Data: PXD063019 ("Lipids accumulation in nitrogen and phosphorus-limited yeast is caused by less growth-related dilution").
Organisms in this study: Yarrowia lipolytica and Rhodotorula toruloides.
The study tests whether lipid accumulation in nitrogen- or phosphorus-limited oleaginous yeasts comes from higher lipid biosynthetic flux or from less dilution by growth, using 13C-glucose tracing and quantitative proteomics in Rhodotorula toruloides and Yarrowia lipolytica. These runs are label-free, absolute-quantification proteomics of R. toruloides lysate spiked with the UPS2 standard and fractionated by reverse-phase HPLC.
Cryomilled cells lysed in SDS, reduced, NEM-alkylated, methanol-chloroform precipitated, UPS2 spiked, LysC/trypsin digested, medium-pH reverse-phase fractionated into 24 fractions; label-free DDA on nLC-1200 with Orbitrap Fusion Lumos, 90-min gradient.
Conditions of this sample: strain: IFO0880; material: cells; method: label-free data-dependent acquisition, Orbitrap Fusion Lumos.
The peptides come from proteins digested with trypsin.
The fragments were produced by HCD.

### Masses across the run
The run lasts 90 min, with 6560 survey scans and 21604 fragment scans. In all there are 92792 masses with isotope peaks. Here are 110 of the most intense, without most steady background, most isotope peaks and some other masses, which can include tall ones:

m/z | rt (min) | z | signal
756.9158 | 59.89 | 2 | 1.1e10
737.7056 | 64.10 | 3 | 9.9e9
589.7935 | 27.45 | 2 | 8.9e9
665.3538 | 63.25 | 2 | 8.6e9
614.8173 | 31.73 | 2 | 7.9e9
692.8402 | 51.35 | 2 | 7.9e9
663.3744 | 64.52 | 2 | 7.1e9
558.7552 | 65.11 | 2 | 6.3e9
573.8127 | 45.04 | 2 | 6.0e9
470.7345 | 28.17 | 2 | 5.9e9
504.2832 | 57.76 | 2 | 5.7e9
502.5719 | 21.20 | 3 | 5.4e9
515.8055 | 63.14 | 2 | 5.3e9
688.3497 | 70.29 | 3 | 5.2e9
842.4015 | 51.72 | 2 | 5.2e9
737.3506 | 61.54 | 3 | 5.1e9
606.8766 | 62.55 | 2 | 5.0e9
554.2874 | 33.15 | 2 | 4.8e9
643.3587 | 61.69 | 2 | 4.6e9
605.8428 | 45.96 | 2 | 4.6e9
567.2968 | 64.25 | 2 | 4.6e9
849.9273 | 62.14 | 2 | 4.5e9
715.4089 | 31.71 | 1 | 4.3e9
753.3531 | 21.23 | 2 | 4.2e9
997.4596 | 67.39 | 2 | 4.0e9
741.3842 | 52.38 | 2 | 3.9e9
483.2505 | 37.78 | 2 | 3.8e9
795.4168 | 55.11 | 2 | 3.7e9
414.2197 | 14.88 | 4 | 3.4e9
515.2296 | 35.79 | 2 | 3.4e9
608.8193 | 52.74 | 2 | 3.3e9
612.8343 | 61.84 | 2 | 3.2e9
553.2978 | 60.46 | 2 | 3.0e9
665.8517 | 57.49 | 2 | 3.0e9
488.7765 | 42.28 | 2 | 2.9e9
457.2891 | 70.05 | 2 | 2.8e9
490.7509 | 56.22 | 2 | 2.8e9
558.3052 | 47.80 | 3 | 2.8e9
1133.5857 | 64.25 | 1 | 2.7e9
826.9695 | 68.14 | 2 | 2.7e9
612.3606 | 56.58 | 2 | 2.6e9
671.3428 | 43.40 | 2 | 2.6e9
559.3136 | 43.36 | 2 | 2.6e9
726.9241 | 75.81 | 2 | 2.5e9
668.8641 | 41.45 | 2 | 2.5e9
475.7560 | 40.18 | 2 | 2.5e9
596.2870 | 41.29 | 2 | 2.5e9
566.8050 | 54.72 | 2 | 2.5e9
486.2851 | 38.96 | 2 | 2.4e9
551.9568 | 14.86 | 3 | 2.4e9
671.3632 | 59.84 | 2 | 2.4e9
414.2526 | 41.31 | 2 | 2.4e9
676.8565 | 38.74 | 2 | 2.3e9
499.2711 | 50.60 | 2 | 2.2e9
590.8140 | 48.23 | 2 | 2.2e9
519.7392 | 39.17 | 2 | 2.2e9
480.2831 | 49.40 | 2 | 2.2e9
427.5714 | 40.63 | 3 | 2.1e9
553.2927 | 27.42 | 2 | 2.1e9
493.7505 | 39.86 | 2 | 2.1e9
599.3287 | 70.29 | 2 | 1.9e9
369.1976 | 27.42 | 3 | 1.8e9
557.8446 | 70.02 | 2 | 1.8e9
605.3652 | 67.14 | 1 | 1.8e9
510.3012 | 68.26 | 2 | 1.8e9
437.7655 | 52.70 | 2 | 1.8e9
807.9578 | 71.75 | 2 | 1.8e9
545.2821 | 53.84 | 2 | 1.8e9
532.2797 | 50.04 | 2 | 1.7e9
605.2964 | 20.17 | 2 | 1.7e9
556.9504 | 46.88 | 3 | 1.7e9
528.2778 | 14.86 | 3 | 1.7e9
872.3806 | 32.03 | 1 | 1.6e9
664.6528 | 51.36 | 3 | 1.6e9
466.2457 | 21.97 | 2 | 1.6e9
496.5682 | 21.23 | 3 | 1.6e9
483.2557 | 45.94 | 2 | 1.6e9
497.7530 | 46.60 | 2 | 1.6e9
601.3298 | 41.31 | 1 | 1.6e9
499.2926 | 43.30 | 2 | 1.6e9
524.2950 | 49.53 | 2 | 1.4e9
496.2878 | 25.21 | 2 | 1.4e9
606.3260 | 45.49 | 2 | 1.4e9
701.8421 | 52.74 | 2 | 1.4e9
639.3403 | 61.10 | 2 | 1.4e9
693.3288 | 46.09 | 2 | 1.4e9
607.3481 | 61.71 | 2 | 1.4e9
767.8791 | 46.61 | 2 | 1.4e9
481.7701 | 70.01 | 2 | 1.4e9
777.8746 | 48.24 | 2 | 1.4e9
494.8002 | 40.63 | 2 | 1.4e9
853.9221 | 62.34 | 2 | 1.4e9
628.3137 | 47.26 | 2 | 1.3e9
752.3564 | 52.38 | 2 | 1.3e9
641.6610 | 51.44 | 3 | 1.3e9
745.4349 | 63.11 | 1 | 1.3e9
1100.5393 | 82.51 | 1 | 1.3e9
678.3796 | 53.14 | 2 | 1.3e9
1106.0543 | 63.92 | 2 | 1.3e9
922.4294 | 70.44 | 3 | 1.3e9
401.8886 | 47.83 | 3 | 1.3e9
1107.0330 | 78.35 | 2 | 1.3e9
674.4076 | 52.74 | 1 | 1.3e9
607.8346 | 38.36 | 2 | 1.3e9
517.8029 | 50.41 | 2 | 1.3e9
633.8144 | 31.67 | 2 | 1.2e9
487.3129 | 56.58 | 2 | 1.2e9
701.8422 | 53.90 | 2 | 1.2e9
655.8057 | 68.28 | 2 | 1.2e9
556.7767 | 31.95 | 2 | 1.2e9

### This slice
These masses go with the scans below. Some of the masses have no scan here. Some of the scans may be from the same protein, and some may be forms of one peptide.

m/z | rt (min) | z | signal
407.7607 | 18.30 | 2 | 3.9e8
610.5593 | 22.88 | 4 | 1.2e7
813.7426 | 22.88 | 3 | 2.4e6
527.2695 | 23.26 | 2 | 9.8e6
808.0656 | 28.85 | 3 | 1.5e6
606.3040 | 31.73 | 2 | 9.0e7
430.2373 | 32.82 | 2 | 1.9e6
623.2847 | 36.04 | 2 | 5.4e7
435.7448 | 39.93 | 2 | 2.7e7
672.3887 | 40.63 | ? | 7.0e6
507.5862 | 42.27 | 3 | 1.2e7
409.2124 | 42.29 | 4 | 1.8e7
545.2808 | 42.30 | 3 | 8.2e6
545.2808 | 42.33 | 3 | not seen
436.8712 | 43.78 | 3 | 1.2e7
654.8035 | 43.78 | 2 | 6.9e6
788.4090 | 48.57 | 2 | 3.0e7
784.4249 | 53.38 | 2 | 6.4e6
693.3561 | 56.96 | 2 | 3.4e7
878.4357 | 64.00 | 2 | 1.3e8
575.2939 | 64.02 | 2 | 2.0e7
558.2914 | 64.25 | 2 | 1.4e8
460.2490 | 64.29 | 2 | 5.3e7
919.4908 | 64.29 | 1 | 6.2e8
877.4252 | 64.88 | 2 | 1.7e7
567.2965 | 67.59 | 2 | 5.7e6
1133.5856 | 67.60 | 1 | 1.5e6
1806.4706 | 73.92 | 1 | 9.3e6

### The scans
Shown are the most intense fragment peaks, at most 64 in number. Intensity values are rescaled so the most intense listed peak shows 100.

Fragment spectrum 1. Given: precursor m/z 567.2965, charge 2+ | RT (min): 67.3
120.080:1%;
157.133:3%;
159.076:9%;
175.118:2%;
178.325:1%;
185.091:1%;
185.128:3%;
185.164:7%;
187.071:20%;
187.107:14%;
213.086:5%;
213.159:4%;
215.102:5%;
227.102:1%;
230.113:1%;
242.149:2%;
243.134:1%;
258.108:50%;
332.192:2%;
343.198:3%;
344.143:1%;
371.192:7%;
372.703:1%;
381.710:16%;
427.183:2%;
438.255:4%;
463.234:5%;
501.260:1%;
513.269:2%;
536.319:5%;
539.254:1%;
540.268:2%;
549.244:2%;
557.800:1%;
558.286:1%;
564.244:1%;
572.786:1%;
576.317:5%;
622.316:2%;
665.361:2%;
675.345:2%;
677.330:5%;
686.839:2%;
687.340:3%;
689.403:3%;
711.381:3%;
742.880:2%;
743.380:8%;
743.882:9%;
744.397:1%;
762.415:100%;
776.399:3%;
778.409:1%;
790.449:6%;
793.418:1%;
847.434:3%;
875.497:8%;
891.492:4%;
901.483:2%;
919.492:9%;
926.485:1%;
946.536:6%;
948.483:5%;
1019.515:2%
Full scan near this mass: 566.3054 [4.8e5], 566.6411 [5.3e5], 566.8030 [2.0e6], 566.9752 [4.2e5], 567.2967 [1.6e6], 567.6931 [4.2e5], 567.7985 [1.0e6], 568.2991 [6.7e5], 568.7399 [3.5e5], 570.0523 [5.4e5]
Candidate sequences:
1) DVETLLMQGK	90%
Source protein: 60S ribosomal protein L32 (FGENESH: predicted gene_2.701, A0A061BI04)
Annotated peaks:
187.107 a2
215.102 b2
332.192 y3
344.143 b3
427.183 b4-H2O
463.234 y4
540.268 b5-H2O
576.317 y5
689.403 y6
790.449 y7
901.483 y8-H2O
919.492 y8

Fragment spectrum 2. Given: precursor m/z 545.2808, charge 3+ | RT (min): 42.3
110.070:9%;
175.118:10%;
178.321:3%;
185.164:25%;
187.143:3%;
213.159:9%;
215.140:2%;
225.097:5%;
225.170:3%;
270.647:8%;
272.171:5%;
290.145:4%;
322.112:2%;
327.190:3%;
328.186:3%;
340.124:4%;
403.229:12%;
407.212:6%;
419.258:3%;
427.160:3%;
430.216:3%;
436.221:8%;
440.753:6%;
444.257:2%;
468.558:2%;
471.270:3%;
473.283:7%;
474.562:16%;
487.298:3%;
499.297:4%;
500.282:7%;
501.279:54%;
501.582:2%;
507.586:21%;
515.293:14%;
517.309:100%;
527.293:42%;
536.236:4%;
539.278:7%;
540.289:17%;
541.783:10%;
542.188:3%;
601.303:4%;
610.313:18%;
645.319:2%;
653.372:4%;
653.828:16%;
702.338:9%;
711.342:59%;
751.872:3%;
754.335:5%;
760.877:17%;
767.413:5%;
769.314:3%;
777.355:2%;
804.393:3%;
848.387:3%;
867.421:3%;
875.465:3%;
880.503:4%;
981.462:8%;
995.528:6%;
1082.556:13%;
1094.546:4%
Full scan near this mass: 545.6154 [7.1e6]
Candidate sequences:
1) IVDSHSDLNLHIDR	99%
Source protein: RHTO0S07e07074g1_1 (RHTO0S_07e07074g, A0A061B813)
Annotated peaks:
110.070 immonium H
175.118 y1
185.164 a2
213.159 b2
225.097 int(SH)
270.647 y4^2+
290.145 y2
322.112 int(DSH-H2O)
327.190 y5^2+
328.186 b3
340.124 int(DSH)
403.229 y3
427.160 int(DSHS)
436.221 y11^3+
440.753 y7^2+
474.562 y12^3+
507.586 y13^3+
539.278 precursor-H2O^3+
540.289 y4
541.783 y9^2+
601.303 y10-H2O^2+
610.313 y10^2+
645.319 y11-NH3^2+
653.372 y5
653.828 y11^2+
702.338 y12-H2O^2+
711.342 y12^2+
751.872 y13-H2O^2+
754.335 b7
760.877 y13^2+
767.413 y6
867.421 b8
880.503 y7
981.462 b9
995.528 y8
1082.556 y9
1094.546 b10

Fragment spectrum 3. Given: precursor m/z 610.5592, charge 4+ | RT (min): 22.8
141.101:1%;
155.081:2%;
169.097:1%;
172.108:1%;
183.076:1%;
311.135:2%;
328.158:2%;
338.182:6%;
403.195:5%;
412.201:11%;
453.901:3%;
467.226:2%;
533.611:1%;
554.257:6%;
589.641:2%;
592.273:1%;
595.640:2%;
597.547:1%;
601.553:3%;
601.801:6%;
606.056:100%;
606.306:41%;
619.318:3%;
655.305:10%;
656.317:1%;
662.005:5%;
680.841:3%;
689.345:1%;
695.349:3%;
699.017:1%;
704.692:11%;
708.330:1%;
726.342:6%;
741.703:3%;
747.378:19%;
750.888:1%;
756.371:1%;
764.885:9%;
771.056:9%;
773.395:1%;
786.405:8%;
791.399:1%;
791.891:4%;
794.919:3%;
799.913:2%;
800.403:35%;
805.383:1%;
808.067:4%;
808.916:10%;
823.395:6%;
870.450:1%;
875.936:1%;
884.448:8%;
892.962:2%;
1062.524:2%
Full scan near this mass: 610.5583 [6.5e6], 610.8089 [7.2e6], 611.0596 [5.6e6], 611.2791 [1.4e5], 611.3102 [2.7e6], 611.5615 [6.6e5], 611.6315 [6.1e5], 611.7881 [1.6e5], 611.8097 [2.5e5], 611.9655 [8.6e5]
Candidate sequences:
1) QAQQQAPSRRPEPAAPATSEYR	99%
Source protein: BY PROTMAP: gi|342320655|gb|EGU12594.1| putative ER organization and biogenesis-related protein [Rhodotorula glutinis ATCC 204091] (FGENESH: predicted gene_1.169, A0A0K3C648)
Annotated peaks:
141.101 int(AP-CO)
169.097 int(AP)
172.108 a2
183.076 b2-NH3
311.135 b3-NH3
328.158 b3
338.182 y2
403.195 y7-H2O^2+
412.201 y7^2+
467.226 y3
554.257 y4
595.640 b17^3+
606.056 precursor-H2O^4+
606.306 precursor-NH3^4+
619.318 y17^3+
662.005 y18^3+
680.841 b12-NH3^2+
704.692 y19^3+
708.330 y6-H2O
726.342 y6
747.378 y20^3+
764.885 b14-NH3^2+
771.056 y21^3+
773.395 b14^2+
799.913 b15-H2O^2+
800.403 b15-NH3^2+
805.383 y7-H2O
808.916 b15^2+
823.395 y7
884.448 b17-NH3^2+
892.962 b17^2+
1062.524 y10

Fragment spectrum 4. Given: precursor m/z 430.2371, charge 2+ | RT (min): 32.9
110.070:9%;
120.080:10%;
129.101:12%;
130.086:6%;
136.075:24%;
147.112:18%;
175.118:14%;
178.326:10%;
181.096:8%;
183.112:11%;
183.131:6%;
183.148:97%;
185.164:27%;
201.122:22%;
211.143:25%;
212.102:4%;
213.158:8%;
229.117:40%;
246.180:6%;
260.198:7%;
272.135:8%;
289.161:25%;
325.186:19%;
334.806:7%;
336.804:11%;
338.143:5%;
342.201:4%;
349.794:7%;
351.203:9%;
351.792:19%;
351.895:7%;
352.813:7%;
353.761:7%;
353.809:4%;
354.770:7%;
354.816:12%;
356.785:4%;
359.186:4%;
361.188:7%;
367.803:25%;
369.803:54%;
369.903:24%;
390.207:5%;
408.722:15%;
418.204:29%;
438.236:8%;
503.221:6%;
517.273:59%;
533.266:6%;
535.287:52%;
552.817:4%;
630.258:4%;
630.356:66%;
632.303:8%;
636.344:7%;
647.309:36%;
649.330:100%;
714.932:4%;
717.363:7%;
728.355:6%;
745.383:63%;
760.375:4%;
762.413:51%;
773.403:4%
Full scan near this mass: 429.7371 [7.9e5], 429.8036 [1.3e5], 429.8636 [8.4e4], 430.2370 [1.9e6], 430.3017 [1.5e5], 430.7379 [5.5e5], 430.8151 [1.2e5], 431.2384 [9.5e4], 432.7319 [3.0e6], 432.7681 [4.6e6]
Candidate sequences:
1) PINPSGFK	95%
Source protein: Dolichol-phosphate mannosyltransferase subunit 1 (FGENESH: predicted gene_3.650, A0A0K3CBU1)
Annotated peaks:
120.080 immonium F
129.101 y1-H2O
130.086 y1-NH3
147.112 y1
183.148 a2
211.143 b2
212.102 int(NP)
325.186 b3
351.203 y3
438.236 y4
517.273 y5-H2O
535.287 y5
632.303 y6-NH3
649.330 y6
745.383 y7-NH3
762.413 y7

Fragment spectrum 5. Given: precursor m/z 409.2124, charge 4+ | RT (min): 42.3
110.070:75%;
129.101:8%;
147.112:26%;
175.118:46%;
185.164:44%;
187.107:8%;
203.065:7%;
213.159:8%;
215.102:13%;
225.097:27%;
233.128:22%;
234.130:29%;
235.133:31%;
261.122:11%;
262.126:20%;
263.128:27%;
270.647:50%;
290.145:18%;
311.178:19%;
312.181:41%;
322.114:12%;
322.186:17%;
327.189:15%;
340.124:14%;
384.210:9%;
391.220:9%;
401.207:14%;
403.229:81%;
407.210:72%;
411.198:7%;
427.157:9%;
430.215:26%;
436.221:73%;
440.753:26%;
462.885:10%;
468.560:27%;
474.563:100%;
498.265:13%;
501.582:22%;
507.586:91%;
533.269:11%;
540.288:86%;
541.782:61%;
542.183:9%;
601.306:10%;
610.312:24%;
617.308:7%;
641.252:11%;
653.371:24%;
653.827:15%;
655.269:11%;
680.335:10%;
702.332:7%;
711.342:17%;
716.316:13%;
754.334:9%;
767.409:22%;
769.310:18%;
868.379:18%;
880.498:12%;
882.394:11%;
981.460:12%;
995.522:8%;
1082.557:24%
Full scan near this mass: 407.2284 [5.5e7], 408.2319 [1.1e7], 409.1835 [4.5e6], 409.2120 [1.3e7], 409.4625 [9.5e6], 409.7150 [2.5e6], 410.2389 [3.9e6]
The same neutral mass as scan 2, at another charge and at about the same time. Recurring here: scan 2's y9, y9^2+, y10^2+, y11^2+, y11^3+, y12^2+, y12^3+ and y13^3+.
Candidate sequences:
1) IVDSHSDLNLHIDR	99%
Source protein: RHTO0S07e07074g1_1 (RHTO0S_07e07074g, A0A061B813)
Annotated peaks:
110.070 immonium H
175.118 y1
185.164 a2
187.107 int(VD-CO)
203.065 int(DS)
213.159 b2
215.102 int(VD)
225.097 int(SH)
270.647 y4^2+
290.145 y2
322.114 int(DSH-H2O)
327.189 y5^2+
340.124 int(DSH)
384.210 y6^2+
403.229 y3
407.210 y10^3+
427.157 int(DSHS)
436.221 y11^3+
440.753 y7^2+
474.563 y12^3+
498.265 y8^2+
507.586 y13^3+
533.269 y9-NH3^2+
540.288 y4
541.782 y9^2+
601.306 y10-H2O^2+
610.312 y10^2+
653.371 y5
653.827 y11^2+
702.332 y12-H2O^2+
711.342 y12^2+
754.334 b7
767.409 y6
880.498 y7
981.460 b9
995.522 y8
1082.557 y9

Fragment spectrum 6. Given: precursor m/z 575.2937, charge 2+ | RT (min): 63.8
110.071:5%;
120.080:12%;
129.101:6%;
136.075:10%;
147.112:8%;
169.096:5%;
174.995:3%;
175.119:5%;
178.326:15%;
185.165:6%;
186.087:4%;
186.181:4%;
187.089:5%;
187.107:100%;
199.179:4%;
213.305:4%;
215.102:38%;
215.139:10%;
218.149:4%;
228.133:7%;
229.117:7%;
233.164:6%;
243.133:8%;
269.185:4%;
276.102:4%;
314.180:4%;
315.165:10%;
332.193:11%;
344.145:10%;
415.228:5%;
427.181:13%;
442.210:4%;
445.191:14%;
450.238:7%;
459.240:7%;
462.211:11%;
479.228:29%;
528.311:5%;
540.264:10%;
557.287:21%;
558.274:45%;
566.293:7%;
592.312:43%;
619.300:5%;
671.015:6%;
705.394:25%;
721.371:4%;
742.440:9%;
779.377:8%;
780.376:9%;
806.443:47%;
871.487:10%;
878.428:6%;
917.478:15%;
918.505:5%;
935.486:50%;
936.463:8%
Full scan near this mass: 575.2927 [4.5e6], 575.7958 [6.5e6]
Against scan 1, the neutral mass is about 15.99 Da heavier. Recurring here: scan 1's b2, b3 and y3. Moved by the same mass: that scan's y4 to 479.228, y5 to 592.312, y6 to 705.394, y7 to 806.443, y8 to 935.486.
Candidate sequences:
1) DVETLLM[Oxidation]QGK	99%
Source protein: 60S ribosomal protein L32 (FGENESH: predicted gene_2.701, A0A061BI04)
Annotated peaks:
129.101 y1-H2O
147.112 y1
186.087 int(QG)
187.107 a2
215.102 b2
215.139 int(TL)
229.117 int(VE)
276.102 int(M[Oxidation]Q)
314.180 y3-H2O
315.165 y3-NH3
332.193 y3
344.145 b3
415.228 y4-CH4SO
427.181 b4-H2O
445.191 b4
459.240 y8-H2O^2+
479.228 y4
528.311 y5-CH4SO
540.264 b5-H2O
558.274 b5
566.293 precursor-H2O^2+
592.312 y5
705.394 y6
742.440 y7-CH4SO
806.443 y7
871.487 y8-CH4SO
917.478 y8-H2O
935.486 y8

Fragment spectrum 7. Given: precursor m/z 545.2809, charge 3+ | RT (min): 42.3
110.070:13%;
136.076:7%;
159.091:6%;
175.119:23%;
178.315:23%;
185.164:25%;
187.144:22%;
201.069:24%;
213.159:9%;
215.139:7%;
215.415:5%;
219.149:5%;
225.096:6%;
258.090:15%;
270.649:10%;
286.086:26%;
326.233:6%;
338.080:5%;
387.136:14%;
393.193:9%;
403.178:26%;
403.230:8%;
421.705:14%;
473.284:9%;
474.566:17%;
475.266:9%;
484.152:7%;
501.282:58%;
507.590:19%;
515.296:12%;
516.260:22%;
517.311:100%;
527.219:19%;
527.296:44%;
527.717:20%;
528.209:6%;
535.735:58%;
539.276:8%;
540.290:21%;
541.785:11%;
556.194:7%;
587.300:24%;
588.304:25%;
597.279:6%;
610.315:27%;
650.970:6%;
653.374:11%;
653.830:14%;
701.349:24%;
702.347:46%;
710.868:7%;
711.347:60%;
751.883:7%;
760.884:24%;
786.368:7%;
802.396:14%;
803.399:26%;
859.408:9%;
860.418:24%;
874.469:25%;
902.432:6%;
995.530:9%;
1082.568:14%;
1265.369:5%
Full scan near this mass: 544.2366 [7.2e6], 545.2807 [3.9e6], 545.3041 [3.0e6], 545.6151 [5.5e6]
The same precursor as scan 2 and at about the same time. The peaks in common include that scan's y9, y9^2+, y10^2+, y11^2+, y12^2+, y12^3+, y13^2+ and y13^3+.
Candidate sequences:
1) IVDSHSDLNLHIDR	99%
Source protein: RHTO0S07e07074g1_1 (RHTO0S_07e07074g, A0A061B813)
Annotated peaks:
110.070 immonium H
175.119 y1
185.164 a2
213.159 b2
270.649 y4^2+
403.230 y3
474.566 y12^3+
507.590 y13^3+
539.276 precursor-H2O^3+
540.290 y4
541.785 y9^2+
610.315 y10^2+
653.374 y5
653.830 y11^2+
711.347 y12^2+
760.884 y13^2+
995.530 y8
1082.568 y9
Further peaks fit a co-eluting peptide: C[Nethylmaleimide]GTNAIC[Nethylmaleimide]R, charge 2, m/z 544.24; its peaks: b2 286.086, b3 387.136, y2 403.178, y3 516.260, y4 587.300, y7 859.408

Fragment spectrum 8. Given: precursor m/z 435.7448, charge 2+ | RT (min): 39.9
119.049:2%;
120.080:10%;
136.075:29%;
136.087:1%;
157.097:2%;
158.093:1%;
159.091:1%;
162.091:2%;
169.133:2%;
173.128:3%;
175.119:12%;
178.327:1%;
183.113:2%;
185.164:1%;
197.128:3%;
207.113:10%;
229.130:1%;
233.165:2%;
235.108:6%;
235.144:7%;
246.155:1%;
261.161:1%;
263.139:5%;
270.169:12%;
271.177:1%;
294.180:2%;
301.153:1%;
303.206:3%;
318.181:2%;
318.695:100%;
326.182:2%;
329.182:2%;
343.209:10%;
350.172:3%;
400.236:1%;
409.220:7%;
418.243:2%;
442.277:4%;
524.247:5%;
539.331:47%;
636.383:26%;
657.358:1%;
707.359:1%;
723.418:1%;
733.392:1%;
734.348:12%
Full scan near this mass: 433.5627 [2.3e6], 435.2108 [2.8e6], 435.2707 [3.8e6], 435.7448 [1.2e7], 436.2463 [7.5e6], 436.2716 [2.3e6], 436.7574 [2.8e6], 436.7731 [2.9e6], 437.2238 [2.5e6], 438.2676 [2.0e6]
Candidate sequences:
1) FSPPVPAR	99%
Source protein: 3-hydroxy-3-methylglutaryl coenzyme A reductase (AAT19DRAFT_9574, A0A2T0A2L5)
Annotated peaks:
120.080 immonium F
158.093 y1-NH3
169.133 int(PV-CO)
175.119 y1
197.128 int(PV)
207.113 a2
229.130 y2-NH3
235.108 b2
246.155 y2
270.169 y5^2+
294.180 int(PPV)
318.695 y6^2+
326.182 y3-NH3
343.209 y3
442.277 y4
539.331 y5
636.383 y6
723.418 y7

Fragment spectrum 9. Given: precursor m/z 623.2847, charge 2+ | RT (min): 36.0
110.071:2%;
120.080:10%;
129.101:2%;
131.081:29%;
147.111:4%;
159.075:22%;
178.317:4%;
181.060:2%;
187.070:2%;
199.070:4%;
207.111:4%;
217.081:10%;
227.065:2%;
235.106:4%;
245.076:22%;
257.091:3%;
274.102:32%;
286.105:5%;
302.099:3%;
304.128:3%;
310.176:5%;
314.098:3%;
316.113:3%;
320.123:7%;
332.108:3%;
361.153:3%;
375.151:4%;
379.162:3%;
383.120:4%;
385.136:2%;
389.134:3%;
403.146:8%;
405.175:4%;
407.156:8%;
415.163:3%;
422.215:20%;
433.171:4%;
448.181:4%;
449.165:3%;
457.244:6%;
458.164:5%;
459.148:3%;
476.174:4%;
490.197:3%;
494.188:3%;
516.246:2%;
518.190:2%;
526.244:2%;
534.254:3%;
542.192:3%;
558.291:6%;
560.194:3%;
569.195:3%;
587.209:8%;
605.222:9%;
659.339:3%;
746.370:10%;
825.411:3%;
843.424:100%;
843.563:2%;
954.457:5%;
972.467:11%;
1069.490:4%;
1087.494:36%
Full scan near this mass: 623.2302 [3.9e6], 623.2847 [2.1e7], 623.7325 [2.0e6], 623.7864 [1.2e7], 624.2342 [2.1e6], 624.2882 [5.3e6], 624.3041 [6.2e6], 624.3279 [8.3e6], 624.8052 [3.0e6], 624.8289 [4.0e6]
Candidate sequences:
1) SADEPSTTFYK	99%
Source protein: DNA-directed RNA polymerase subunit (FGENESH: predicted gene_15.13, A0A061BFK7)
Annotated peaks:
120.080 immonium F
129.101 y1-H2O
131.081 a2
147.111 y1
159.075 b2
187.070 int(AD)
217.081 int(DE-CO)
227.065 int(DE-H2O)
245.076 int(DE)
274.102 b3
310.176 y2
316.113 int(ADE)
375.151 a4
385.136 b4-H2O
403.146 b4
422.215 y7^2+
457.244 y3
534.254 int(PSTTF)
558.291 y4
659.339 y5
746.370 y6
825.411 y7-H2O
843.424 y7
954.457 y8-H2O
972.467 y8
1069.490 y9-H2O
1087.494 y9

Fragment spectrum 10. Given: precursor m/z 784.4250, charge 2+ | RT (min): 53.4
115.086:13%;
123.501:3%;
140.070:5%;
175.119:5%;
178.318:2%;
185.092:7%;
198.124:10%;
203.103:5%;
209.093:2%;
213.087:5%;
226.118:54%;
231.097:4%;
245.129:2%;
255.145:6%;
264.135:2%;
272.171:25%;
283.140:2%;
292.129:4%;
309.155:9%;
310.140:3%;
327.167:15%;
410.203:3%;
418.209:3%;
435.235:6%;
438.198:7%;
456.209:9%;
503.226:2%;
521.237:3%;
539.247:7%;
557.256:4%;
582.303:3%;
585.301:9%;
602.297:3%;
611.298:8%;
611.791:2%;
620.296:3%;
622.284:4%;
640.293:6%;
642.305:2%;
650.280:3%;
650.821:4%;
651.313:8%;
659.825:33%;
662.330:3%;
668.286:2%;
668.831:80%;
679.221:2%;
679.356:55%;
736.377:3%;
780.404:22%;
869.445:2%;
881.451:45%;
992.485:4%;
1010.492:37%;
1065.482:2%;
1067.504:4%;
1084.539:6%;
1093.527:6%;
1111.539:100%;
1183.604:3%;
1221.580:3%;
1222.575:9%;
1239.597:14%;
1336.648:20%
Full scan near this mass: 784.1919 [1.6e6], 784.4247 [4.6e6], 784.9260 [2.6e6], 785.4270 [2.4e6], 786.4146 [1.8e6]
Candidate sequences:
1) TVALVSQNGIPDTPR	45%
Source protein: 3-hydroxy-3-methylglutaryl coenzyme A reductase (AAT19DRAFT_9574, A0A2T0A2L5), if the peptide is right
Annotated peaks:
175.119 y1
255.145 y2-NH3
272.171 y2
585.301 y5
869.445 y8
1067.504 y10-NH3
1084.539 y10
1183.604 y11

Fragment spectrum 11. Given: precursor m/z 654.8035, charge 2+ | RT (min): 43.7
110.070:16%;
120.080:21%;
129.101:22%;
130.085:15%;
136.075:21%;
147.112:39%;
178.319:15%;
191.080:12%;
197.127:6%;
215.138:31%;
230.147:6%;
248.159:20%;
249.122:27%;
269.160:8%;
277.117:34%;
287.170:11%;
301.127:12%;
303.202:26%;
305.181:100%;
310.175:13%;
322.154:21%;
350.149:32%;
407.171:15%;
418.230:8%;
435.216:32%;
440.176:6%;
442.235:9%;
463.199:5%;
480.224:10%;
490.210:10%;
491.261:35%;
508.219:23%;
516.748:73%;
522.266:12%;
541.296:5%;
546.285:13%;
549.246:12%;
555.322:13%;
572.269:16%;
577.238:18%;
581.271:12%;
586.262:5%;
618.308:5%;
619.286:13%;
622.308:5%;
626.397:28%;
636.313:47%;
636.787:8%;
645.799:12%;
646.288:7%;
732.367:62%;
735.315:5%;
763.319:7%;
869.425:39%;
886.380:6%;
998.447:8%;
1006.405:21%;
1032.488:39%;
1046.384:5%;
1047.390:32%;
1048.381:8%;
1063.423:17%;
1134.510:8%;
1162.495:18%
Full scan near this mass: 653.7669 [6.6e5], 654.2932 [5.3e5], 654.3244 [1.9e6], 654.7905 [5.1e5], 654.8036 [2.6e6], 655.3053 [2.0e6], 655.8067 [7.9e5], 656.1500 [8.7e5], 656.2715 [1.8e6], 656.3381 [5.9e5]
Candidate sequences:
1) FEYHWQDGVK	99%
Source protein: RHTO0S09e04060g1_1 (RHTO0S_09e04060g, A0A061B4K4)
Annotated peaks:
110.070 immonium H
120.080 immonium F
129.101 y1-H2O
130.085 y1-NH3
136.075 immonium Y
147.112 y1
249.122 a2
277.117 b2
301.127 int(YH)
303.202 y3
418.230 y4
435.216 y7^2+
440.176 b3
516.748 y8^2+
546.285 y5
549.246 a4
572.269 y9-H2O^2+
577.238 b4
581.271 y9^2+
645.799 precursor-H2O^2+
646.288 precursor-NH3^2+
732.367 y6
763.319 b5
869.425 y7
1006.405 b7
1032.488 y8
1063.423 b8
1162.495 b9

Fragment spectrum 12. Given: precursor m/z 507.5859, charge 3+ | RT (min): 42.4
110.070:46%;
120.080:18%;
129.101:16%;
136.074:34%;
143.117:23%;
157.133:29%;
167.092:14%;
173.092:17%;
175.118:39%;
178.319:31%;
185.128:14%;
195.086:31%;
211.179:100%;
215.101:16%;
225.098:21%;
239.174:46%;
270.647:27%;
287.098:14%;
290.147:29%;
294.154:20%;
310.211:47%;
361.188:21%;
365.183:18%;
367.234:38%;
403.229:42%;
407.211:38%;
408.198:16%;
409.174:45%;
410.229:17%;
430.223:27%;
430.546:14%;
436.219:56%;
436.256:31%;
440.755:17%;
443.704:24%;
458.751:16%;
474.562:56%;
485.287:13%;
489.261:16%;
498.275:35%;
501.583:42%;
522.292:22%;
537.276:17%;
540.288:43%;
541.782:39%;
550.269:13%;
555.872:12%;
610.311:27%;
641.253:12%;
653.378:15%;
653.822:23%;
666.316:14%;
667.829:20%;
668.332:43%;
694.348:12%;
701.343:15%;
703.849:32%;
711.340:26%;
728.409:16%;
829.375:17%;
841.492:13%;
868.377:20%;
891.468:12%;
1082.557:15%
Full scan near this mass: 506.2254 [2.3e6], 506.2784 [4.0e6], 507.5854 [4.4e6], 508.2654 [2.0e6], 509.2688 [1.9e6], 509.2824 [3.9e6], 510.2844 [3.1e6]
Compared with scan 5, this peptide measures about 113.08 Da lighter. The two peak together, so the shorter may have broken off the longer in the ion source. Shared peaks include that scan's y9, y9^2+, y10^2+, y10^3+, y11^2+, y11^3+, y12^2+ and y12^3+. Moved by the same mass: scan 5's b7 to 641.253 (b6 here), b9 to 868.377 (b8 here).
Candidate sequences:
1) VDSHSDLNLHIDR	99%
Source protein: RHTO0S07e07074g1_1 (RHTO0S_07e07074g, A0A061B813)
Annotated peaks:
110.070 immonium H
175.118 y1
215.101 b2
270.647 y4^2+
290.147 y2
403.229 y3
407.211 y10^3+
436.219 y11^3+
440.755 y7^2+
474.562 y12^3+
489.261 y8-H2O^2+
501.583 precursor-H2O^3+
540.288 y4
541.782 y9^2+
610.311 y10^2+
641.253 b6
653.378 y5
653.822 y11^2+
711.340 y12^2+
868.377 b8
1082.557 y9

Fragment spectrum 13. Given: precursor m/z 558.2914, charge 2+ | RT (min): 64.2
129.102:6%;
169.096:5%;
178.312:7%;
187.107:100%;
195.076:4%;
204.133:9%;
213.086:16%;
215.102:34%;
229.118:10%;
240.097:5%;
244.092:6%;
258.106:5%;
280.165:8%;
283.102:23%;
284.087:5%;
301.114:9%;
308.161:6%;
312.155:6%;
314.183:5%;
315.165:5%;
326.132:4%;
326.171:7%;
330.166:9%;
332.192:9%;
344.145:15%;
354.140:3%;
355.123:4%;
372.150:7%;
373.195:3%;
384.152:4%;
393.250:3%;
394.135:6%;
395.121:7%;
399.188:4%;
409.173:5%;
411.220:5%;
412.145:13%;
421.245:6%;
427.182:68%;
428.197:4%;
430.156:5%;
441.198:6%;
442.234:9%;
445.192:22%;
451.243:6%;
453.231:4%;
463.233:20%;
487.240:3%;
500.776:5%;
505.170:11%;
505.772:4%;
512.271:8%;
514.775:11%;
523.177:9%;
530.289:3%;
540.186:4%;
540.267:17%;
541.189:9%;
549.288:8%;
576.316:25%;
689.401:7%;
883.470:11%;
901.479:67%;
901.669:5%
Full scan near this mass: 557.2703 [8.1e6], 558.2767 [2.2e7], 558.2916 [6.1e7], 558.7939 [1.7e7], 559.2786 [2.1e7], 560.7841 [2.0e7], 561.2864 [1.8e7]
Relative to scan 1, the neutral mass is about 18.01 Da lighter. Shared peaks include that scan's b2, b3, y3, y4, y5 and y6. Moved by the same mass: that scan's y8 to 901.479.
Candidate sequences:
1) DVET[Dehydrated]LLMQGK	85%
Source protein: 60S ribosomal protein L32 (FGENESH: predicted gene_2.701, A0A061BI04)
Annotated peaks:
129.102 y1-H2O
187.107 a2
195.076 int(ET[Dehydrated]-H2O)
204.133 y2
213.086 int(ET[Dehydrated])
215.102 b2
229.118 int(VE)
308.161 int(ET[Dehydrated]L-H2O)
312.155 int(VET[Dehydrated])
314.183 y3-H2O
315.165 y3-NH3
326.132 b3-H2O
326.171 int(ET[Dehydrated]L)
332.192 y3
344.145 b3
399.188 a4
409.173 b4-H2O
427.182 b4
442.234 y8-H2O^2+
451.243 y8^2+
463.233 y4
500.776 y9^2+
512.271 a5
540.267 b5
549.288 precursor-H2O^2+
576.316 y5
689.401 y6
883.470 y8-H2O
901.479 y8

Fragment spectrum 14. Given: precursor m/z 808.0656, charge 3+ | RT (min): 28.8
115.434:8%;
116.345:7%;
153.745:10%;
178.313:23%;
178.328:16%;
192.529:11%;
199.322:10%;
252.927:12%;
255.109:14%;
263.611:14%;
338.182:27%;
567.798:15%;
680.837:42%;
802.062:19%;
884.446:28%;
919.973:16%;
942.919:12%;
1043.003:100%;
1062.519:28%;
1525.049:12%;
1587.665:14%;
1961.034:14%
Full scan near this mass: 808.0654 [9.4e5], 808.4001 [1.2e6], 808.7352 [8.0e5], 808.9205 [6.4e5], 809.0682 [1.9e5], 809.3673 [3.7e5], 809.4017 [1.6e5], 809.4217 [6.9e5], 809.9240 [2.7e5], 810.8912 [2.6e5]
Against scan 3, this peptide measures about 17.03 Da lighter. Recurring here: scan 3's y2 and y10. Shifted by that mass, divided by the ion's charge: scan 3's b17^2+ to 884.446.
Candidate sequences:
1) [Gln->pyro-Glu]-QAQQQAPSRRPEPAAPATSEYR	60%
Source protein: BY PROTMAP: gi|342320655|gb|EGU12594.1| putative ER organization and biogenesis-related protein [Rhodotorula glutinis ATCC 204091] (FGENESH: predicted gene_1.169, A0A0K3C648), if the peptide is right
Annotated peaks:
338.182 y2
680.837 b12^2+
802.062 precursor-H2O^3+
884.446 b17^2+
1043.003 b20^2+
1062.519 y10

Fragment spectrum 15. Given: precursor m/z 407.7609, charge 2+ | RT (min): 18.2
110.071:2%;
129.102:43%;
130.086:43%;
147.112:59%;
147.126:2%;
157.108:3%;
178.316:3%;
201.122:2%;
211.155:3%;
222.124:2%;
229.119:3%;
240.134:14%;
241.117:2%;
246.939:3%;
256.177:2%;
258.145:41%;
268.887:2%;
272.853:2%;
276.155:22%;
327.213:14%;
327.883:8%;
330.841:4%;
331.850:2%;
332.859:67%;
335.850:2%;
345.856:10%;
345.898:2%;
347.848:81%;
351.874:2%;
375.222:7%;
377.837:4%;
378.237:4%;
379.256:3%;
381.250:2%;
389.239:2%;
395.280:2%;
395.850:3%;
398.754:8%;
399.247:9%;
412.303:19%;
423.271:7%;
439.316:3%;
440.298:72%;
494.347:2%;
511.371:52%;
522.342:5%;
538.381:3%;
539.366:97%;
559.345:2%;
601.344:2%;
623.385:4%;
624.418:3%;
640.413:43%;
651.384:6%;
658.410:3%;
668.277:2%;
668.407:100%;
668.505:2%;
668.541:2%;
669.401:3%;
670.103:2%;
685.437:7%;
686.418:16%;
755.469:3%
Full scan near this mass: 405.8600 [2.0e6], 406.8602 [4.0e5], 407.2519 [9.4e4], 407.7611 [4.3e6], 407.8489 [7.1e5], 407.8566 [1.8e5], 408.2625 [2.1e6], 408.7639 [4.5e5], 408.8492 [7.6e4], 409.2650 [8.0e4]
Candidate sequences:
1) RVAIVEK	98%
Source protein: 60S ribosomal protein L32 (FGENESH: predicted gene_2.701, A0A061BI04)
Annotated peaks:
129.102 y1-H2O
130.086 y1-NH3
147.112 y1
201.122 int(VE-CO)
229.119 int(VE)
256.177 b2
258.145 y2-H2O
276.155 y2
327.213 b3
375.222 y3
398.754 precursor-H2O^2+
399.247 precursor-NH3^2+
412.303 a4
423.271 b4-NH3
440.298 b4
511.371 a5
522.342 b5-NH3
539.366 b5
559.345 y5
640.413 a6
651.384 b6-NH3
658.410 y6
668.407 b6

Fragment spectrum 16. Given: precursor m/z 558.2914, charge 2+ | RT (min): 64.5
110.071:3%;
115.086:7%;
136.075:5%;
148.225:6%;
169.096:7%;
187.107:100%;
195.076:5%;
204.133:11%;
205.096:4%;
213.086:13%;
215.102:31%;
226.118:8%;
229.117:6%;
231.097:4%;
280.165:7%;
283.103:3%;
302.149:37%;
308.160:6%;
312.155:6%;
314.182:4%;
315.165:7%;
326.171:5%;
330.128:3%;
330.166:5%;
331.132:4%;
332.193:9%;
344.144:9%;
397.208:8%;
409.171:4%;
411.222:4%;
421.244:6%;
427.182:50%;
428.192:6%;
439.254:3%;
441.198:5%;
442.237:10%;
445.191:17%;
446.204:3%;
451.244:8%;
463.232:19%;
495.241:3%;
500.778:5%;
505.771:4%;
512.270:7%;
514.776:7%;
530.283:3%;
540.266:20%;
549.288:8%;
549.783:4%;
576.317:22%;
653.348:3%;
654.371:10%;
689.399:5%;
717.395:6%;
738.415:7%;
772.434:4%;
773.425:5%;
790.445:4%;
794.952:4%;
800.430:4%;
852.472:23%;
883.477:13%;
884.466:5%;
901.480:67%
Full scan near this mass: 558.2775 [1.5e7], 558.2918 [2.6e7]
The same precursor as scan 13 and at about the same time. Shared peaks include scan 13's y2, y3, y4, y5, y6, y8, y8^2+ and y9^2+.
Candidate sequences:
1) DVET[Dehydrated]LLMQGK	75%
2) DVE[Dehydrated]TLLMQGK	15%
The site of the modification is ambiguous.
Source protein: 60S ribosomal protein L32 (FGENESH: predicted gene_2.701, A0A061BI04)
Annotated peaks (first sequence):
187.107 a2
195.076 int(ET[Dehydrated]-H2O)
204.133 y2
213.086 int(ET[Dehydrated])
215.102 b2
229.117 int(VE)
308.160 int(ET[Dehydrated]L-H2O)
312.155 int(VET[Dehydrated])
314.182 y3-H2O
315.165 y3-NH3
326.171 int(ET[Dehydrated]L)
332.193 y3
344.144 b3
409.171 b4-H2O
427.182 b4
439.254 int(ET[Dehydrated]LL)
442.237 y8-H2O^2+
446.204 y4-NH3
451.244 y8^2+
463.232 y4
500.778 y9^2+
512.270 a5
540.266 b5
549.288 precursor-H2O^2+
549.783 precursor-NH3^2+
576.317 y5
653.348 b6
689.399 y6
772.434 y7
883.477 y8-H2O
901.480 y8

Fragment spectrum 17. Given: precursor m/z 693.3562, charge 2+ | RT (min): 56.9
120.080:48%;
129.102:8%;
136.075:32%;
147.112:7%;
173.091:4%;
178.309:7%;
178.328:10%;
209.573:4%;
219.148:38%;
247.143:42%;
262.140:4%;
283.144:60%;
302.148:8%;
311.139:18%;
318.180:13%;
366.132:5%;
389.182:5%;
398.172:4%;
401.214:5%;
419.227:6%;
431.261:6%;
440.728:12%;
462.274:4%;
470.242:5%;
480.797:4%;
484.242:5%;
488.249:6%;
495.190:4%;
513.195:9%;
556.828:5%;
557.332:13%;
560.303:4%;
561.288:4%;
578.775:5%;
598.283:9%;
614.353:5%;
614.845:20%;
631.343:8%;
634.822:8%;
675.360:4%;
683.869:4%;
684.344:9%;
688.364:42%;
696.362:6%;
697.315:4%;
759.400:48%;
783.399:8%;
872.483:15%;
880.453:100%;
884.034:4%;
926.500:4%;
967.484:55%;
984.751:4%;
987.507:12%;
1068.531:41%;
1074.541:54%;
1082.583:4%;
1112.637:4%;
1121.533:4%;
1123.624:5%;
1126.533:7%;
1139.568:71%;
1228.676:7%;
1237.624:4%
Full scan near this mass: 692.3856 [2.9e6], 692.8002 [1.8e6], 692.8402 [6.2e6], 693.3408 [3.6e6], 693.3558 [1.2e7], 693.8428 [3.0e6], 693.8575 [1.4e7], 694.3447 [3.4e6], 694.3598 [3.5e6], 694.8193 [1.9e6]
Candidate sequences:
1) VFATSPSSFSSLR	99%
Source protein: 3-hydroxy-3-methylglutaryl coenzyme A reductase (AAT19DRAFT_9574, A0A2T0A2L5)
Annotated peaks:
120.080 immonium F
173.091 int(AT)
219.148 a2
247.143 b2
318.180 b3
401.214 b4-H2O
419.227 b4
440.728 y8^2+
484.242 y9^2+
488.249 b5-H2O
561.288 y11-H2O^2+
634.822 y12-H2O^2+
684.344 precursor-H2O^2+
696.362 y6
783.399 y7
880.453 y8
967.484 y9
1068.531 y10
1139.568 y11
Further peaks fit a co-eluting peptide: FYSDLAGAENAVK, charge 2, m/z 692.84; its peaks: y1 147.112, b2 311.139, b3 398.172, y4 431.261, b4 513.195, y5 560.303, y6 631.343, y7 688.364, b6 697.315, y8 759.400, y9 872.483, y10 987.507, y11 1074.541

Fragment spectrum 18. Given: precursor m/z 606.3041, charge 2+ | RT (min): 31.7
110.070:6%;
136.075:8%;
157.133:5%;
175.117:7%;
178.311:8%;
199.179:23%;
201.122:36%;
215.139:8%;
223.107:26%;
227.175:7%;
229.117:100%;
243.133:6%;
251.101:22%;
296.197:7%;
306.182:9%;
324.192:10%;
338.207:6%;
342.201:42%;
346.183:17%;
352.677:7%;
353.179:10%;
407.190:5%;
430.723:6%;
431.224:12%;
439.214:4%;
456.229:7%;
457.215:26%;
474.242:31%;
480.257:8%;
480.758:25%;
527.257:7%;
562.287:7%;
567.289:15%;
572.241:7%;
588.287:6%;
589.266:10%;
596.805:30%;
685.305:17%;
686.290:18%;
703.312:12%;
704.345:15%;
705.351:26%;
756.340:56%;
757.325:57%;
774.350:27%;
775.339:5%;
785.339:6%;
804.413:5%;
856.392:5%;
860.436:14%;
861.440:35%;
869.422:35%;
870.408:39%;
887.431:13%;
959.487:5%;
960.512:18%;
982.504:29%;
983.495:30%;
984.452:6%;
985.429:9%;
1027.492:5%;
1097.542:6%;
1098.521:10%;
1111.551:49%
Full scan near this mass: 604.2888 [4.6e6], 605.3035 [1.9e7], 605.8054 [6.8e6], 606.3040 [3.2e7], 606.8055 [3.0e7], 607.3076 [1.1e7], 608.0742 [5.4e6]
Candidate sequences:
1) IDLTSDASPHR	60%
Source protein: FYVE zinc finger-domain containing protein (AAT19DRAFT_16740, A0A2T0A4F8), if the peptide is right
Annotated peaks:
110.070 immonium H
175.117 y1
201.122 a2
229.117 b2
324.192 b3-H2O
342.201 b3
567.289 y5
870.408 y8
983.495 y9
1098.521 y10

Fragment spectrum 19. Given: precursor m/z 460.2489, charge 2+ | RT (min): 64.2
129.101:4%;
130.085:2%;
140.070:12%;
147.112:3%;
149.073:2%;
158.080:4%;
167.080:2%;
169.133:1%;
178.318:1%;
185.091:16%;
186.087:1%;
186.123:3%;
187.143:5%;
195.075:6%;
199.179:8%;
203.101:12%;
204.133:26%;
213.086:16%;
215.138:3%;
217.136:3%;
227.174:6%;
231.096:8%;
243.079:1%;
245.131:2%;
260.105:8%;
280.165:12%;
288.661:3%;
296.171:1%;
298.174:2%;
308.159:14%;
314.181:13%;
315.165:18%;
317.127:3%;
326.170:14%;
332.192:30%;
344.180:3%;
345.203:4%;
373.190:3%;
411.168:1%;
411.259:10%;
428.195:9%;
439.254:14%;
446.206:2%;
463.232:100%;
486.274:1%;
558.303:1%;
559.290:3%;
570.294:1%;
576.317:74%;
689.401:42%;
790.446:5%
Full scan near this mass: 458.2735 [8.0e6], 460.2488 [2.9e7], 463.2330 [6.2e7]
Against scan 1, the neutral mass is about 214.10 Da lighter. Shared peaks include that scan's y3, y4, y5, y6 and y7.
Candidate sequences:
1) ETLLMQGK	99%
Source protein: 60S ribosomal protein L32 (FGENESH: predicted gene_2.701, A0A061BI04)
Annotated peaks:
129.101 y1-H2O
130.085 y1-NH3
147.112 y1
186.087 int(QG)
186.123 y2-H2O
187.143 int(TL-CO)
199.179 int(LL-CO)
203.101 a2
204.133 y2
213.086 b2-H2O
215.138 int(TL)
217.136 int(LM-CO)
227.174 int(LL)
231.096 b2
245.131 int(LM)
260.105 int(MQ)
288.661 y5^2+
314.181 y3-H2O
315.165 y3-NH3
317.127 int(MQG)
326.170 b3-H2O
332.192 y3
344.180 b3
345.203 y6^2+
373.190 int(LMQ)
439.254 b4-H2O
446.206 y4-NH3
463.232 y4
486.274 int(LLMQ)
559.290 y5-NH3
570.294 b5-H2O
576.317 y5
689.401 y6
790.446 y7

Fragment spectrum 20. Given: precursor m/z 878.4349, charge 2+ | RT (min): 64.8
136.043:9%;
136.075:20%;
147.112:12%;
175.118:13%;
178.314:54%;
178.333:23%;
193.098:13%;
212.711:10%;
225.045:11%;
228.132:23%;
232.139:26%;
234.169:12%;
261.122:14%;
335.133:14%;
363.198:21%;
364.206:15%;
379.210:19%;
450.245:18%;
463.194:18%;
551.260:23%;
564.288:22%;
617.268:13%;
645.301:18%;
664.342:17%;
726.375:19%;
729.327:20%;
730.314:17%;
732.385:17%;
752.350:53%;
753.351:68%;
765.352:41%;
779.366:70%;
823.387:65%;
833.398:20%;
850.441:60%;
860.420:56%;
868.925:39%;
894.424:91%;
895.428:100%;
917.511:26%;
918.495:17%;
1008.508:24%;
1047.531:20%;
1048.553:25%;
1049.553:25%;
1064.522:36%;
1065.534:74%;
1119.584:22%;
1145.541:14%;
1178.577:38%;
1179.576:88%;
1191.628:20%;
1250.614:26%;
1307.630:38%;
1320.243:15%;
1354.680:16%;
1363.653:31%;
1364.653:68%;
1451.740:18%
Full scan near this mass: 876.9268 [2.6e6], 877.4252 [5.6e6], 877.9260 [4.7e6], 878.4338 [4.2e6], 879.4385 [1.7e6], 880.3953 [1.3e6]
Candidate sequences:
1) IGGYGGANGLAAGMNAFGR via the M+2 peak	90%
Source protein: BY PROTMAP: gi|342320655|gb|EGU12594.1| putative ER organization and biogenesis-related protein [Rhodotorula glutinis ATCC 204091] (FGENESH: predicted gene_1.169, A0A0K3C648)
Annotated peaks:
136.075 immonium Y
175.118 y1
228.132 b3
232.139 y2
335.133 int(GGYG)
379.210 y3
450.245 y4
564.288 y5
645.301 y14-NH3^2+
729.327 b9-H2O
730.314 b9-NH3
752.350 y7
753.351 y7 13C
823.387 y8
860.420 b10
868.925 precursor-NH3^2+
894.424 y9
895.428 y9 13C
1064.522 y11
1065.534 y11 13C
1178.577 y12
1179.576 y12 13C
1363.653 y15
1364.653 y15 13C

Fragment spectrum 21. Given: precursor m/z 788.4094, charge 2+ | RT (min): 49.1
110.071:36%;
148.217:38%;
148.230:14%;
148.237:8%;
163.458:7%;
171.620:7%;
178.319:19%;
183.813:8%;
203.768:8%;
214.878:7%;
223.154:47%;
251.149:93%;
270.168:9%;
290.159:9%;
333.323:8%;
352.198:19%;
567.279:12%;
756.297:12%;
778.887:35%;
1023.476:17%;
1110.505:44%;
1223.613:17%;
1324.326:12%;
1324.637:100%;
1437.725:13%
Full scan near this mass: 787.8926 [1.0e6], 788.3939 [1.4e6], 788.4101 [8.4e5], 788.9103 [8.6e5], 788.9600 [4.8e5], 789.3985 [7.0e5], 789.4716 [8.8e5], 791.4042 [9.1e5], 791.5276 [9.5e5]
Candidate sequences: unknown

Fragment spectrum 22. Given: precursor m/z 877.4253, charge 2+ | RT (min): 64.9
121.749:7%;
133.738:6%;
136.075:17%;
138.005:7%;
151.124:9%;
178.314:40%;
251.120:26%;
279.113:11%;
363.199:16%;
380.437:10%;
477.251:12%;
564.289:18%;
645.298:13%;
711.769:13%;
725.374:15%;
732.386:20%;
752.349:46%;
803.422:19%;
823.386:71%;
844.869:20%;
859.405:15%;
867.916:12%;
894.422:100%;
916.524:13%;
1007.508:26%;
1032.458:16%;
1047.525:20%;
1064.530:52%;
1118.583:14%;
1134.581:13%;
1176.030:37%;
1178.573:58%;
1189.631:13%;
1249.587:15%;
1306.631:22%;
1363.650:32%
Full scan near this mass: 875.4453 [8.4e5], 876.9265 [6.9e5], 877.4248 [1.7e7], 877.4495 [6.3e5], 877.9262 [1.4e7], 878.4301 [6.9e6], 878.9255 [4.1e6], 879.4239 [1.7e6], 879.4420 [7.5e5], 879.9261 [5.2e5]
Candidate sequences:
1) IGGYGGANGLAAGMNAFGR	99%
Source protein: BY PROTMAP: gi|342320655|gb|EGU12594.1| putative ER organization and biogenesis-related protein [Rhodotorula glutinis ATCC 204091] (FGENESH: predicted gene_1.169, A0A0K3C648)
Annotated peaks:
136.075 immonium Y
564.289 y5
752.349 y7
823.386 y8
894.422 y9
1007.508 y10
1064.530 y11
1178.573 y12
1306.631 y14
1363.650 y15

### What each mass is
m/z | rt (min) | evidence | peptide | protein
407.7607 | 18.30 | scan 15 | RVAIVEK | 60S ribosomal protein L32 (A0A061BI04)
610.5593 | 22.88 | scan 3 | QAQQQAPSRRPEPAAPATSEYR | BY PROTMAP: gi|342320655|gb|EGU12594.1| putative ER organization and biogenesis-related protein [Rhodotorula glutinis ATCC 204091] (A0A0K3C648)
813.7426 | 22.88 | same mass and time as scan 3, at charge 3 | QAQQQAPSRRPEPAAPATSEYR | BY PROTMAP: gi|342320655|gb|EGU12594.1| putative ER organization and biogenesis-related protein [Rhodotorula glutinis ATCC 204091] (A0A0K3C648)
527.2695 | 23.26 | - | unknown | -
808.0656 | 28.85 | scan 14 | [Gln->pyro-Glu]-QAQQQAPSRRPEPAAPATSEYR (uncertain) | BY PROTMAP: gi|342320655|gb|EGU12594.1| putative ER organization and biogenesis-related protein [Rhodotorula glutinis ATCC 204091] (A0A0K3C648), if the peptide is right
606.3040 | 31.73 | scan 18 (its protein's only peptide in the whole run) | IDLTSDASPHR (uncertain) | FYVE zinc finger-domain containing protein (A0A2T0A4F8), if the peptide is right (rests on one peptide)
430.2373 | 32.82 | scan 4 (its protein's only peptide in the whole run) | PINPSGFK | Dolichol-phosphate mannosyltransferase subunit 1 (A0A0K3CBU1) (rests on one peptide)
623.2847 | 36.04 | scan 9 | SADEPSTTFYK | DNA-directed RNA polymerase subunit (A0A061BFK7)
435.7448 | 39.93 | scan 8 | FSPPVPAR | 3-hydroxy-3-methylglutaryl coenzyme A reductase (A0A2T0A2L5)
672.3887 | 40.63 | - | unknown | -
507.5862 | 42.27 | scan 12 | VDSHSDLNLHIDR | RHTO0S07e07074g1_1 (A0A061B813)
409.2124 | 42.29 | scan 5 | IVDSHSDLNLHIDR | RHTO0S07e07074g1_1 (A0A061B813)
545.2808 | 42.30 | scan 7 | IVDSHSDLNLHIDR | RHTO0S07e07074g1_1 (A0A061B813)
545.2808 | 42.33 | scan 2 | IVDSHSDLNLHIDR | RHTO0S07e07074g1_1 (A0A061B813)
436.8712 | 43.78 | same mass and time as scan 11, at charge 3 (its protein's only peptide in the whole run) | FEYHWQDGVK | RHTO0S09e04060g1_1 (A0A061B4K4) (rests on one peptide)
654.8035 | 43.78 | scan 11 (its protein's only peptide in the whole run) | FEYHWQDGVK | RHTO0S09e04060g1_1 (A0A061B4K4) (rests on one peptide)
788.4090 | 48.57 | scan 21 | unknown | -
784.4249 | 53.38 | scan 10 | TVALVSQNGIPDTPR (only a guess) | 3-hydroxy-3-methylglutaryl coenzyme A reductase (A0A2T0A2L5), if the peptide is right
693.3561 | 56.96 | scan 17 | VFATSPSSFSSLR | 3-hydroxy-3-methylglutaryl coenzyme A reductase (A0A2T0A2L5)
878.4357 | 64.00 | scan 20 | IGGYGGANGLAAGMNAFGR via the M+2 peak | BY PROTMAP: gi|342320655|gb|EGU12594.1| putative ER organization and biogenesis-related protein [Rhodotorula glutinis ATCC 204091] (A0A0K3C648)
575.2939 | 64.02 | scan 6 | DVETLLM[Oxidation]QGK | 60S ribosomal protein L32 (A0A061BI04)
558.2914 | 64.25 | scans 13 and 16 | DVET[Dehydrated]LLMQGK | 60S ribosomal protein L32 (A0A061BI04)
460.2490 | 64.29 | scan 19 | ETLLMQGK | 60S ribosomal protein L32 (A0A061BI04)
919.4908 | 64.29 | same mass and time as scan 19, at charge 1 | ETLLMQGK | 60S ribosomal protein L32 (A0A061BI04)
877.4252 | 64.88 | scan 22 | IGGYGGANGLAAGMNAFGR | BY PROTMAP: gi|342320655|gb|EGU12594.1| putative ER organization and biogenesis-related protein [Rhodotorula glutinis ATCC 204091] (A0A0K3C648)
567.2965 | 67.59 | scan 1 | DVETLLMQGK | 60S ribosomal protein L32 (A0A061BI04)
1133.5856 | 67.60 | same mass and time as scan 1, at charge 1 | DVETLLMQGK | 60S ribosomal protein L32 (A0A061BI04)
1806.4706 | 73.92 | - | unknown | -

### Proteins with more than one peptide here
- Scans 1, 6, 13, 15, 16 and 19: 3 peptides of 60S ribosomal protein L32 (FGENESH: predicted gene_2.701, A0A061BI04). These scans cover residues 80-89 and 104-110 of its 130 residues.
- Scans 2, 5, 7 and 12: 2 peptides of RHTO0S07e07074g1_1 (RHTO0S_07e07074g, A0A061B813). These scans cover residues 222-235 of its 378 residues.
- Scans 3, 20 and 22: 2 peptides of BY PROTMAP: gi|342320655|gb|EGU12594.1| putative ER organization and biogenesis-related protein [Rhodotorula glutinis ATCC 204091] (FGENESH: predicted gene_1.169, A0A0K3C648). These scans cover residues 105-123 and 531-552 of its 941 residues. Scan 14 may belong here too.
- Scans 8 and 17: 2 peptides of 3-hydroxy-3-methylglutaryl coenzyme A reductase (AAT19DRAFT_9574, A0A2T0A2L5). These scans cover residues 2-14 and 391-398 of its 1313 residues. Scan 10 may belong here too.